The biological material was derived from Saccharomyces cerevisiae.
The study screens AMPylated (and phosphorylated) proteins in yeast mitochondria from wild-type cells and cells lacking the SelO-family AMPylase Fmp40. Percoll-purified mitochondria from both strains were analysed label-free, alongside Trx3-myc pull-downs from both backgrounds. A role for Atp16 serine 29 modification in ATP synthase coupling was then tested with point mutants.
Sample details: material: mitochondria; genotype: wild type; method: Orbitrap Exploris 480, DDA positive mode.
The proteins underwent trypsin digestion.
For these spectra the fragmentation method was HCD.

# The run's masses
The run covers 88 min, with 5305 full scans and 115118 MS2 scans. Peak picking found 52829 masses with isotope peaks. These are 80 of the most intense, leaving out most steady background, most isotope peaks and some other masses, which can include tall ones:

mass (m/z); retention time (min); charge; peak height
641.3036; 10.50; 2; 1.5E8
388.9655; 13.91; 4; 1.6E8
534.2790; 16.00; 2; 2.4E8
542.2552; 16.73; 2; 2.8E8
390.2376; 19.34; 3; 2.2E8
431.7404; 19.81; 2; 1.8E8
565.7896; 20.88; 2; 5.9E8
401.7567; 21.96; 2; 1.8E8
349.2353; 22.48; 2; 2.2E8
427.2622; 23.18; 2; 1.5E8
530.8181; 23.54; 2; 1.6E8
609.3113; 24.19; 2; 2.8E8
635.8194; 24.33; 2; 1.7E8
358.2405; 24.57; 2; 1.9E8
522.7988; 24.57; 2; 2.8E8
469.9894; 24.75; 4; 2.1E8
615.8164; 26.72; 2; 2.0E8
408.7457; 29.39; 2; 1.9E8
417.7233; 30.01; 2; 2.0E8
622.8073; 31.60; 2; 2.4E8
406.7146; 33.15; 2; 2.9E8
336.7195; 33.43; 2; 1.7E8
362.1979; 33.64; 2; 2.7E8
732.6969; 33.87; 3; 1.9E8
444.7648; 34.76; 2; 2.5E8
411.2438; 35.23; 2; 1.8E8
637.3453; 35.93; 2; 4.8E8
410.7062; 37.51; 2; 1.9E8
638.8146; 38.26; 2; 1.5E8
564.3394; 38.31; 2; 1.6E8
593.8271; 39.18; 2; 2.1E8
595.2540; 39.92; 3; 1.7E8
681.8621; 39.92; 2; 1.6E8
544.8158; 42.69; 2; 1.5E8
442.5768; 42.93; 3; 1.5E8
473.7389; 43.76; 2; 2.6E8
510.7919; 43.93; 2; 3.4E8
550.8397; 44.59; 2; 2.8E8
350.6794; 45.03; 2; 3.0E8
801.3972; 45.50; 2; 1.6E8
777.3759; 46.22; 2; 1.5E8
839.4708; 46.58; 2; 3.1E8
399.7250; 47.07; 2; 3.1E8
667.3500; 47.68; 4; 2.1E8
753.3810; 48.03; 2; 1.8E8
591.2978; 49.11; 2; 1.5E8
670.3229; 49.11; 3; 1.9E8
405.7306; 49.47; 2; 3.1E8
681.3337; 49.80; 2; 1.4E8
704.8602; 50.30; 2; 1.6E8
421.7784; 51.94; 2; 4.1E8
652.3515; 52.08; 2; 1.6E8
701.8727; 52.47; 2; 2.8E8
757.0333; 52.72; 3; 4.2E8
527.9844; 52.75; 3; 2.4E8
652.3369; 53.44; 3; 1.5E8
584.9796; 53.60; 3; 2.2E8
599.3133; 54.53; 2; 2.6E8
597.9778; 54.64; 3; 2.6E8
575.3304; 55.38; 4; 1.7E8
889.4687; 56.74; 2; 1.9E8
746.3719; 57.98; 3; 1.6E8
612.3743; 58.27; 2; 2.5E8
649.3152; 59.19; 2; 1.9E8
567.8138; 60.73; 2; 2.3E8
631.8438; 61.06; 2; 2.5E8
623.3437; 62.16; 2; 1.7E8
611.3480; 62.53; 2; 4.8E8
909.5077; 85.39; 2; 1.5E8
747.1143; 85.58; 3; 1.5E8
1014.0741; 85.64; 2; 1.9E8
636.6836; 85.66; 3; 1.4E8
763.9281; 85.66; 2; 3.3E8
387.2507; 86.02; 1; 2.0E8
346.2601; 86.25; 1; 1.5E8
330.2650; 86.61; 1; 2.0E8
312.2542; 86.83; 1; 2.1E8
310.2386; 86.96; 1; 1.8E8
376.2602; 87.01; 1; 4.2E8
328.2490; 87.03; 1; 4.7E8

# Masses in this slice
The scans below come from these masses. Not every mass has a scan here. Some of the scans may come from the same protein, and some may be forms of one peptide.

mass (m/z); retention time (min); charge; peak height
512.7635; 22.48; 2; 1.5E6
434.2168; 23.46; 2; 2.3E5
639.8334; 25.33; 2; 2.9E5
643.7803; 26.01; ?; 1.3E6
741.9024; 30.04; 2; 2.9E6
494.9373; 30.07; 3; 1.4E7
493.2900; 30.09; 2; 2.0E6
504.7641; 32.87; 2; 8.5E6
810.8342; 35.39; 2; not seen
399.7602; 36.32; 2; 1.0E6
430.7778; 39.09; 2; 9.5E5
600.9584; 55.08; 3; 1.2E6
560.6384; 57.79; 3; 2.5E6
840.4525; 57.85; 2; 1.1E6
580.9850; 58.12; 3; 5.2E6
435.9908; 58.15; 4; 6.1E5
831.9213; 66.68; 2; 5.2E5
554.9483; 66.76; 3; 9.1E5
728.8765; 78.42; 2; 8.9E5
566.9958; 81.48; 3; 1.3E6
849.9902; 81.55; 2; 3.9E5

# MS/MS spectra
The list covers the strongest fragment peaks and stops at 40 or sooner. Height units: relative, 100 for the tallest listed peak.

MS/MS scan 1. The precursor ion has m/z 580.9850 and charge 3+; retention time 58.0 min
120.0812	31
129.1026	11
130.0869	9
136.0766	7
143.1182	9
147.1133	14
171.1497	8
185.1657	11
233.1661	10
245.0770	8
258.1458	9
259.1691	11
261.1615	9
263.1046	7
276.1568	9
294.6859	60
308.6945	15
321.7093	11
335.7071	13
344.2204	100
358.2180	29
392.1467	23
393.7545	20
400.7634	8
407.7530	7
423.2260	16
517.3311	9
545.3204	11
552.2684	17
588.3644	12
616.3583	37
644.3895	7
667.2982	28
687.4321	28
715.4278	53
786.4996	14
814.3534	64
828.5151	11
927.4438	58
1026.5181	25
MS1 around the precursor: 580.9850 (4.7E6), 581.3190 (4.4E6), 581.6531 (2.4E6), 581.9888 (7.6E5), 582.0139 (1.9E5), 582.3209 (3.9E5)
Candidates, best first:
1. RKPYAVVLFDEFEK | 0.99
From: Heat shock protein 78, mitochondrial (HSP78, P33416)
Marked peaks: 120.0812: immonium F, 129.1026: y1-H2O, 130.0869: y1-NH3, 136.0766: immonium Y, 147.1133: y1, 233.1661: internal-LF-CO, 245.0770: internal-DE, 258.1458: y2-H2O, 261.1615: internal-LF, 263.1046: internal-FD, 276.1568: y2, 358.2180: b6^2, 392.1467: internal-FDE, 407.7530: b7^2, 423.2260: y3, 545.3204: b4, 552.2684: y4, 588.3644: a5, 616.3583: b5, 667.2982: y5, 687.4321: a6, 715.4278: b6, 927.4438: y7, 1026.5181: y8

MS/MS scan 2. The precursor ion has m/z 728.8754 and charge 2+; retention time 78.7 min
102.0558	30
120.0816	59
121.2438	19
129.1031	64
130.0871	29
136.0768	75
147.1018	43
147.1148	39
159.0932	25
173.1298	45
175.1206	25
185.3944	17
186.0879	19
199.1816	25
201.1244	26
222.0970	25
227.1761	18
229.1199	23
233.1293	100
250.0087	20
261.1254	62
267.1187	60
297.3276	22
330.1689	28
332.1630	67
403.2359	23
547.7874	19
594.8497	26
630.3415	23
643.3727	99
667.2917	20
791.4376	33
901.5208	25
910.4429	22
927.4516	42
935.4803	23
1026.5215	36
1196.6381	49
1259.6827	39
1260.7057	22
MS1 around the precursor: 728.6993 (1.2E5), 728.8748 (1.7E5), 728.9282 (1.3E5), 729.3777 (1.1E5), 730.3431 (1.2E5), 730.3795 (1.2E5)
Against scan 1, this peptide measures about 284.20 Da lighter. The peaks in common include scan 1's y1, y5, y7 and y8. Shifted by that mass: scan 1's b4 to 261.1254 (b2 here), b5 to 332.1630 (b3 here).
Candidates, best first:
1. PYAVVLFDEFEK | 0.99
From: Heat shock protein 78, mitochondrial (HSP78, P33416)
Marked peaks: 102.0558: immonium E, 120.0816: immonium F, 129.1031: y1-H2O, 130.0871: y1-NH3, 136.0768: immonium Y, 147.1148: y1, 233.1293: a2, 261.1254: b2, 332.1630: b3, 643.3727: b6, 667.2917: y5, 910.4429: y7-NH3, 927.4516: y7, 1026.5215: y8, 1196.6381: y10

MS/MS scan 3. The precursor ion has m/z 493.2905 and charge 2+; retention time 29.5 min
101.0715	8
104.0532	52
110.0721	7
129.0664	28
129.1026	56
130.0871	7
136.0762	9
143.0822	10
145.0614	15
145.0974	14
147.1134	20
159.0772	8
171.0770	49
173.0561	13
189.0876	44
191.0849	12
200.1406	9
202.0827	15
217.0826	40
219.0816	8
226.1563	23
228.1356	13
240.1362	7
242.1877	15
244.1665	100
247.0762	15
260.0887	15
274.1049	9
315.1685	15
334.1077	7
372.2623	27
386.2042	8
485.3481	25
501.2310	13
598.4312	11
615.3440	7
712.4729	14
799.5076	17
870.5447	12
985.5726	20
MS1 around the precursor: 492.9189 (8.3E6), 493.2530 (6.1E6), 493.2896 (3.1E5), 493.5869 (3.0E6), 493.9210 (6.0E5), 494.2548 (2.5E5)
Candidates, best first:
1. DASNILKPK | 0.99
From: Heat shock protein 78, mitochondrial (HSP78, P33416)
Marked peaks: 129.1026: y1-H2O, 130.0871: y1-NH3, 147.1134: y1, 159.0772: a2, 226.1563: y2-H2O, 244.1665: y2, 274.1049: b3, 315.1685: internal-SNI, 372.2623: y3, 386.2042: internal-ASNI, 485.3481: y4, 501.2310: b5, 598.4312: y5, 712.4729: y6, 799.5076: y7, 870.5447: y8, 985.5726: precursor

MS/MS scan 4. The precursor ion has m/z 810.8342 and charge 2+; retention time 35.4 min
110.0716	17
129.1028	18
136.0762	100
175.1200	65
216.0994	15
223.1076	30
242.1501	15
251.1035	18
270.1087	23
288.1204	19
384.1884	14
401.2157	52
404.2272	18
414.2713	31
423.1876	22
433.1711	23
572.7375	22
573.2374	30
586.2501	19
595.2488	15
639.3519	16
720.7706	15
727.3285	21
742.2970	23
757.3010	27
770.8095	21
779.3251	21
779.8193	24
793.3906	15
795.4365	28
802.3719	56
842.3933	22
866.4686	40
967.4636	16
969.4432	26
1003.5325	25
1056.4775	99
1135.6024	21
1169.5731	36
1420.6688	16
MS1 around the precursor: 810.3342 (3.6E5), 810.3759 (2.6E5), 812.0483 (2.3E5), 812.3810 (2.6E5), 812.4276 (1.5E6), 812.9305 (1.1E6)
Candidates, best first: no confident match

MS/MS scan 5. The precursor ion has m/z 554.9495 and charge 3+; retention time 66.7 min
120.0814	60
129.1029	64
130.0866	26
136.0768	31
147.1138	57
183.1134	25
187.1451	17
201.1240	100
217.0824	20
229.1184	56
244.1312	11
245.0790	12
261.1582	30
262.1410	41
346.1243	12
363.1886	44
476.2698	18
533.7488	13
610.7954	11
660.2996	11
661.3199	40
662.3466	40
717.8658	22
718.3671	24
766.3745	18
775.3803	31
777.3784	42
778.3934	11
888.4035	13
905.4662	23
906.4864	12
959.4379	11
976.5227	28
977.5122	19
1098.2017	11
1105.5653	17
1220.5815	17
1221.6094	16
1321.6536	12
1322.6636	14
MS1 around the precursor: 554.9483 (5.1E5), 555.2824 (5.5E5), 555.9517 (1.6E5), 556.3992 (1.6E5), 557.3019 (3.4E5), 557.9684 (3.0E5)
Candidates, best first:
1. IDLTDEAKDWLTDK | 0.99
From: Heat shock protein 78, mitochondrial (HSP78, P33416)
Marked peaks: 129.1029: y1-H2O, 130.0866: y1-NH3, 147.1138: y1, 201.1240: a2, 217.0824: internal-TD, 229.1184: b2, 244.1312: y2-H2O, 245.0790: internal-DE, 262.1410: y2, 346.1243: internal-TDE, 363.1886: y3, 476.2698: y4, 610.7954: y10^2, 661.3199: y11^2, 662.3466: y5, 717.8658: y12^2, 718.3671: y12^2 M+1, 766.3745: y13-H2O^2, 775.3803: y13^2, 777.3784: y6, 905.4662: y7, 976.5227: y8, 1105.5653: y9, 1220.5815: y10

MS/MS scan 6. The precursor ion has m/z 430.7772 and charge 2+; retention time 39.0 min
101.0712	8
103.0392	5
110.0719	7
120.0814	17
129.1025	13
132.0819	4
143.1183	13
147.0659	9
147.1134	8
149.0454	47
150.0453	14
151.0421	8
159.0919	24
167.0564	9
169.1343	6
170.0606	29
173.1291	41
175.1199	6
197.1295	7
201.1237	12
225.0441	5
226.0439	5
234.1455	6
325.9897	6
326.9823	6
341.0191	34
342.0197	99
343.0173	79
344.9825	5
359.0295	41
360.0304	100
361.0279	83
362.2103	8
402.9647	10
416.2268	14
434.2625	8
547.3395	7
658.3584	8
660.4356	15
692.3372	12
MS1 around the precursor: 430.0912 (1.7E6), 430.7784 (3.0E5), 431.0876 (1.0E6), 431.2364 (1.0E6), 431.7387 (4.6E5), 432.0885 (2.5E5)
Candidates, best first:
1. TVLISLSK | 0.90
From: DNA ligase 1 (CDC9, P04819)
Marked peaks: 129.1025: y1-H2O, 147.1134: y1, 173.1291: a2, 201.1237: b2, 234.1455: y2, 434.2625: y4, 660.4356: y6

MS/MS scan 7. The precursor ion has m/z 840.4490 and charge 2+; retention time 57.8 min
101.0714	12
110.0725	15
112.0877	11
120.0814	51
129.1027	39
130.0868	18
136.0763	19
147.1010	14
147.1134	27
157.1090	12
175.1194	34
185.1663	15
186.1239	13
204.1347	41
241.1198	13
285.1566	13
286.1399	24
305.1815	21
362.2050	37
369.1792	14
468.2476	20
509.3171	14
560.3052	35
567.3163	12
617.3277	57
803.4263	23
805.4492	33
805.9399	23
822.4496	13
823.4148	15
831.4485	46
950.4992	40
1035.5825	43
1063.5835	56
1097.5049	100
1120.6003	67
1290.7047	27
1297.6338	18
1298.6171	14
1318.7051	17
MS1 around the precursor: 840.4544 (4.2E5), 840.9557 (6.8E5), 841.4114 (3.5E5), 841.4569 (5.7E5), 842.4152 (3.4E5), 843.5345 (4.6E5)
Candidates, best first:
1. RPIASFMFLGPTGTGK | 0.90
From: Heat shock protein 78, mitochondrial (HSP78, P33416)
Marked peaks: 112.0877: immonium R-NH3, 120.0814: immonium F, 129.1027: y1-H2O, 130.0868: y1-NH3, 147.1134: y1, 186.1239: y2-H2O, 204.1347: y2, 305.1815: y3, 362.2050: y4, 560.3052: y6, 617.3277: y7, 803.4263: b7, 831.4485: precursor-H2O^2, 950.4992: b8, 1035.5825: a9, 1063.5835: b9, 1120.6003: b10, 1290.7047: a12, 1318.7051: b12

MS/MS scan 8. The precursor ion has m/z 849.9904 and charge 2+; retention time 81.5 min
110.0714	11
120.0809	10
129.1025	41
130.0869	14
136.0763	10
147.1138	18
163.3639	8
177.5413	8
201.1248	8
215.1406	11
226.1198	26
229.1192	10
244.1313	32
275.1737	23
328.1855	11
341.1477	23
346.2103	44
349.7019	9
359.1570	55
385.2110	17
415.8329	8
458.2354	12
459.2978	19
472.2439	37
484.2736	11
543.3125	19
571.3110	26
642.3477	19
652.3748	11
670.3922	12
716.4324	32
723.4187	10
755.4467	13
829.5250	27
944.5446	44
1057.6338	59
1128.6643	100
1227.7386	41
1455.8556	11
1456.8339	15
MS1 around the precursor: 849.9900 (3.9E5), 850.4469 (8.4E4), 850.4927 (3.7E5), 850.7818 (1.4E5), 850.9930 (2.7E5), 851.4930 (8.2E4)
Candidates, best first:
1. DKDLVALDLGSLIAGAK | 0.99
From: Heat shock protein 78, mitochondrial (HSP78, P33416)
Marked peaks: 129.1025: y1-H2O, 130.0869: y1-NH3, 147.1138: y1, 201.1248: y2-NH3, 226.1198: b2-H2O, 229.1192: internal-DL, 244.1313: b2, 275.1737: y3, 341.1477: b3-H2O, 346.2103: y4, 359.1570: b3, 459.2978: y5, 472.2439: b4, 571.3110: b5, 642.3477: b6, 716.4324: y8, 755.4467: b7, 829.5250: y9, 944.5446: y10, 1057.6338: y11, 1128.6643: y12, 1227.7386: y13, 1455.8556: y15

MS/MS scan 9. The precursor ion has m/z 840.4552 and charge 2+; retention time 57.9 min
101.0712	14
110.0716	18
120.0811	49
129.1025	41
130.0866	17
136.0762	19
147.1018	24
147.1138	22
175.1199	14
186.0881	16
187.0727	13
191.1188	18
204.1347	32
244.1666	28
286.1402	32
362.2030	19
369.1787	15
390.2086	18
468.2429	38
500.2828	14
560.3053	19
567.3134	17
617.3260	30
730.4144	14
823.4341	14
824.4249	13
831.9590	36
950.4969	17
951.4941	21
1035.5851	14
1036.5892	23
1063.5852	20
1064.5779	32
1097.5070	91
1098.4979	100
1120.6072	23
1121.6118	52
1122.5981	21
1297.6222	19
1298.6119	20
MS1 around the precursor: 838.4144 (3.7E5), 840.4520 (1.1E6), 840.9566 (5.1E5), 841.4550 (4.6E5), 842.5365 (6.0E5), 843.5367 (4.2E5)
Same precursor as scan 7 and at about the same time. The peaks in common include that scan's b8, b9, b10, y1, y2, y4, y6 and y7.
Candidates, best first:
1. RPIASFMFLGPTGTGK | 0.90
From: Heat shock protein 78, mitochondrial (HSP78, P33416)
Marked peaks: 120.0811: immonium F, 129.1025: y1-H2O, 130.0866: y1-NH3, 147.1138: y1, 204.1347: y2, 362.2030: y4, 560.3053: y6, 617.3260: y7, 730.4144: y8, 950.4969: b8, 951.4941: b8 M+1, 1035.5851: a9, 1063.5852: b9, 1120.6072: b10

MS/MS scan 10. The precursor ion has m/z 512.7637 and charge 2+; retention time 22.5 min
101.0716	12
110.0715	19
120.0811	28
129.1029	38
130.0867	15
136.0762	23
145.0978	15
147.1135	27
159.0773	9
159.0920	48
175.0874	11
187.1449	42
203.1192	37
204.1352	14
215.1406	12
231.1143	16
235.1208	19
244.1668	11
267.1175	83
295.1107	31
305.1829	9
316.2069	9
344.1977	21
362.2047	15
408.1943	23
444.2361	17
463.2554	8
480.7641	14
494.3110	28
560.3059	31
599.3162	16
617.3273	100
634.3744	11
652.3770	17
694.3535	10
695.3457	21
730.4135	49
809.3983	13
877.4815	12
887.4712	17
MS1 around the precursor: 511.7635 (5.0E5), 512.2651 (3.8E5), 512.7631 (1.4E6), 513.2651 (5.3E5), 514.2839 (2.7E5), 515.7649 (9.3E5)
Relative to scan 7, this peptide measures about 655.37 Da lighter. Recurring here: that scan's y1, y2, y3, y4, y6 and y7.
Candidates, best first:
1. M[Oxidation]FLGPTGTGK | 0.99
From: Heat shock protein 78, mitochondrial (HSP78, P33416)
Marked peaks: 120.0811: immonium F, 129.1029: y1-H2O, 130.0867: y1-NH3, 147.1135: y1, 159.0773: internal-TG, 204.1352: y2, 231.1143: b2-CH4SO, 267.1175: a2, 295.1107: b2, 305.1829: y3, 344.1977: y4-H2O, 362.2047: y4, 408.1943: b3, 463.2554: y5, 480.7641: precursor-CH4SO^2, 560.3059: y6, 599.3162: y7-H2O, 617.3273: y7, 730.4135: y8, 877.4815: y9

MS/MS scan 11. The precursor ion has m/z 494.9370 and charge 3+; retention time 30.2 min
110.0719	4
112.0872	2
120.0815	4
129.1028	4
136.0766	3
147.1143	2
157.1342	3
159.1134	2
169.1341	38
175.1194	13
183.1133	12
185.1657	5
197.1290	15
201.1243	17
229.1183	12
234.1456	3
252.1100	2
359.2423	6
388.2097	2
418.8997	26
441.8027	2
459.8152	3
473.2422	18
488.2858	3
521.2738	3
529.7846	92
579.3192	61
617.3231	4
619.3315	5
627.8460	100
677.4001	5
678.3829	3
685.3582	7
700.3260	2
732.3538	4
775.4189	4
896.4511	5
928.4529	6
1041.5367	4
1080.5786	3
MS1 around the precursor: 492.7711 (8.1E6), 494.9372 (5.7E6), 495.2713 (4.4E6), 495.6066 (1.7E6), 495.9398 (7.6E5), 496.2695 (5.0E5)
Candidates, best first:
1. LDPVIGRDEEIAR | 0.99
From: Heat shock protein 78, mitochondrial (HSP78, P33416)
Marked peaks: 112.0872: immonium R-NH3, 169.1341: internal-PV-CO, 175.1194: y1, 197.1290: internal-PV, 201.1243: a2, 229.1183: b2, 359.2423: y3, 418.8997: y11^3, 473.2422: y8^2, 488.2858: y4, 521.2738: y9-NH3^2, 529.7846: y9^2, 579.3192: y10^2, 617.3231: y5, 619.3315: b11^2, 627.8460: y11^2, 685.3582: y12^2, 732.3538: y6, 928.4529: y8-NH3, 1041.5367: y9-NH3

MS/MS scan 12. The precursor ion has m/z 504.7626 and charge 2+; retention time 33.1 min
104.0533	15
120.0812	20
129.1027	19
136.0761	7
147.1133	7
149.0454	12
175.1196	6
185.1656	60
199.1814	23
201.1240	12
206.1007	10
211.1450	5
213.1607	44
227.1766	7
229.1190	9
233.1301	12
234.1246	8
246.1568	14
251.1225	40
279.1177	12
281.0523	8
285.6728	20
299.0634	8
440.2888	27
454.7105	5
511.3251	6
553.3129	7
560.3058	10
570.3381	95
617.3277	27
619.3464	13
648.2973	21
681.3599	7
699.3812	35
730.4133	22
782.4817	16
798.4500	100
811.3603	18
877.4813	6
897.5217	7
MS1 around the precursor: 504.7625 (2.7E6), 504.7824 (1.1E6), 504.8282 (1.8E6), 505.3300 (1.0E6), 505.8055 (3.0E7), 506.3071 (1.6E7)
Against scan 10, the neutral mass is about 16.00 Da lighter. The peaks in common include scan 10's y1, y6, y7, y8 and y9.
Candidates, best first:
1. MFLGPTGTGK | 0.90
From: Heat shock protein 78, mitochondrial (HSP78, P33416)
Marked peaks: 104.0533: immonium M, 120.0812: immonium F, 129.1027: y1-H2O, 147.1133: y1, 251.1225: a2, 279.1177: b2, 560.3058: y6, 617.3277: y7, 730.4133: y8, 877.4813: y9

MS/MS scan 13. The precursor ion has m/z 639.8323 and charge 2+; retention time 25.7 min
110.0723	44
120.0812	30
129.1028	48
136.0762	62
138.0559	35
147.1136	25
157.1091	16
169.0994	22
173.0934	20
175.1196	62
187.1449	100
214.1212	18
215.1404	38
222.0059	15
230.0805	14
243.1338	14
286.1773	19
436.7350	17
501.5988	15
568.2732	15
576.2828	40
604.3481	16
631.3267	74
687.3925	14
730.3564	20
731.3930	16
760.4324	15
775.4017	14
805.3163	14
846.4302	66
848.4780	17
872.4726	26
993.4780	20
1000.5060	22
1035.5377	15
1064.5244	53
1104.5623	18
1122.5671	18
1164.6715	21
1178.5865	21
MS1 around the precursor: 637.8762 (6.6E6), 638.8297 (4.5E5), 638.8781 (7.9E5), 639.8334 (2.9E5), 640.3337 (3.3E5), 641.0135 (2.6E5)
Candidates, best first:
1. RSYPPEFINR | 0.90
From: Heat shock protein 78, mitochondrial (HSP78, P33416)
Marked peaks: 120.0812: immonium F, 136.0762: immonium Y, 157.1091: y1-H2O, 175.1196: y1, 436.7350: y7^2, 631.3267: precursor-NH3^2, 730.3564: b6, 775.4017: y6, 872.4726: y7, 1035.5377: y8, 1104.5623: b9, 1122.5671: y9

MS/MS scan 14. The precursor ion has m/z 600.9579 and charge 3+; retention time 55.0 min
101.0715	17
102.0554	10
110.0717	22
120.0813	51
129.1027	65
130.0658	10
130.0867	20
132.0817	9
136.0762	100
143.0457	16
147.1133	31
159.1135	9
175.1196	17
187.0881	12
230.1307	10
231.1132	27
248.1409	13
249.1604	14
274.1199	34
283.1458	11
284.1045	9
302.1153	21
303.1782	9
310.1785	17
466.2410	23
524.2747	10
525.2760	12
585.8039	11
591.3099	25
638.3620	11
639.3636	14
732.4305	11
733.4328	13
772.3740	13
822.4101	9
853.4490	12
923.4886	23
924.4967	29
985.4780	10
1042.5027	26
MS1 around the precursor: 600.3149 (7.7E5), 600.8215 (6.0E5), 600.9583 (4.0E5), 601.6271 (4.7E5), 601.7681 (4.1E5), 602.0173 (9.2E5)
Candidates, best first:
1. DWLTDKGYDQLYGAR | 0.99
From: Heat shock protein 78, mitochondrial (HSP78, P33416)
Marked peaks: 101.0715: immonium Q, 136.0762: immonium Y, 175.1196: y1, 274.1199: a2, 284.1045: b2-H2O, 302.1153: b2, 303.1782: y3, 466.2410: y4, 585.8039: y10^2, 822.4101: y7, 985.4780: y8, 1042.5027: y9

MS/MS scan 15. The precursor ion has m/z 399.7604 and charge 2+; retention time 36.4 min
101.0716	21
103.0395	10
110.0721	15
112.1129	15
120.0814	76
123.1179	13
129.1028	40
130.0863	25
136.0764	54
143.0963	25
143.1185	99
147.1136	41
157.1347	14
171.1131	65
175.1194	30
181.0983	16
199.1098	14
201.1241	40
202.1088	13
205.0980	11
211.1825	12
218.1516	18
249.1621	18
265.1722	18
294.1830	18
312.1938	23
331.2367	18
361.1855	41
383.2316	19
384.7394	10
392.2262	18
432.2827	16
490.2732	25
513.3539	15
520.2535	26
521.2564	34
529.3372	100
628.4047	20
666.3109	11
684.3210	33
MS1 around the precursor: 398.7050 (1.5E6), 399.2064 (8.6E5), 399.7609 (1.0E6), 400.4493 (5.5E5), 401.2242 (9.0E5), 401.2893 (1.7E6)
Candidates, best first:
1. GLVPTLAK | 0.99
From: Suppressor of aac2 lethality (SAL1, A6ZRZ7)
Marked peaks: 129.1028: y1-H2O, 130.0863: y1-NH3, 143.1185: a2, 147.1136: y1, 171.1131: b2, 181.0983: internal-PT-H2O, 199.1098: internal-PT, 201.1241: y2-NH3, 218.1516: y2, 265.1722: y5^2, 294.1830: internal-PTL-H2O, 312.1938: internal-PTL, 331.2367: y3, 383.2316: internal-PTLA, 432.2827: y4, 529.3372: y5, 628.4047: y6

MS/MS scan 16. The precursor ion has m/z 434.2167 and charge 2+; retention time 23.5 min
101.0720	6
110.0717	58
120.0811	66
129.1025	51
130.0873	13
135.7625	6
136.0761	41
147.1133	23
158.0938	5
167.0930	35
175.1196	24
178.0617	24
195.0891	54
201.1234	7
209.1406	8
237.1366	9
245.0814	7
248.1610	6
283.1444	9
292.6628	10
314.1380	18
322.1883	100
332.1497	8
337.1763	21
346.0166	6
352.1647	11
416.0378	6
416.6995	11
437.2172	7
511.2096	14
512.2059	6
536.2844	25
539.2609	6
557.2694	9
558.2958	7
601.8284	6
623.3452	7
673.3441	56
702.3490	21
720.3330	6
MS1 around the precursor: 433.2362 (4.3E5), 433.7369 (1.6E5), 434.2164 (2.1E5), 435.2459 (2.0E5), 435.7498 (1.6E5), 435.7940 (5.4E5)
Candidates, best first:
1. GHHVDFR | 0.98
From: Heat shock protein 78, mitochondrial (HSP78, P33416)
Marked peaks: 110.0717: immonium H, 120.0811: immonium F, 158.0938: y1-NH3, 167.0930: a2, 175.1196: y1, 195.0891: b2, 209.1406: internal-HV-CO, 237.1366: internal-HV, 314.1380: b3-H2O, 322.1883: y2, 332.1497: b3, 337.1763: y5^2, 352.1647: internal-HVD, 437.2172: y3, 536.2844: y4, 673.3441: y5

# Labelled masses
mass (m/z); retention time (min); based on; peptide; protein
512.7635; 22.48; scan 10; M[Oxidation]FLGPTGTGK; HSP78
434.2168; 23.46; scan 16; GHHVDFR; HSP78
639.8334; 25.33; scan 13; RSYPPEFINR; HSP78
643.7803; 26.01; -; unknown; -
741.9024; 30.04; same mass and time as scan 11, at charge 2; LDPVIGRDEEIAR; HSP78
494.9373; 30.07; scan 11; LDPVIGRDEEIAR; HSP78
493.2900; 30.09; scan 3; DASNILKPK; HSP78
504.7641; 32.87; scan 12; MFLGPTGTGK; HSP78
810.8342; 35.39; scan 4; unknown; -
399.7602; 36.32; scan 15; GLVPTLAK; SAL1
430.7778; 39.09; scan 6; TVLISLSK; CDC9
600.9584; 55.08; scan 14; DWLTDKGYDQLYGAR; HSP78
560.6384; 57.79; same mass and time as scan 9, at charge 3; RPIASFMFLGPTGTGK; HSP78
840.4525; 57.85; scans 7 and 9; RPIASFMFLGPTGTGK; HSP78
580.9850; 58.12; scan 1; RKPYAVVLFDEFEK; HSP78
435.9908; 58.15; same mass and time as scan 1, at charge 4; RKPYAVVLFDEFEK; HSP78
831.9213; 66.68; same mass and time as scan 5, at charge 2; IDLTDEAKDWLTDK; HSP78
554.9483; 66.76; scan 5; IDLTDEAKDWLTDK; HSP78
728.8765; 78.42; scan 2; PYAVVLFDEFEK; HSP78
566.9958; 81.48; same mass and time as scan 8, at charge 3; DKDLVALDLGSLIAGAK; HSP78
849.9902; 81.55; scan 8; DKDLVALDLGSLIAGAK; HSP78

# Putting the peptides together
- Scans 1, 2, 3, 5, 7, 8, 9, 10, 11, 12, 13, 14 and 16: 11 peptides of Heat shock protein 78, mitochondrial (HSP78, P33416). These scans cover residues 114-126, 171-187, 231-239, 532-547, 604-617, 640-646, 687-696 and 733-755 of its 811 residues.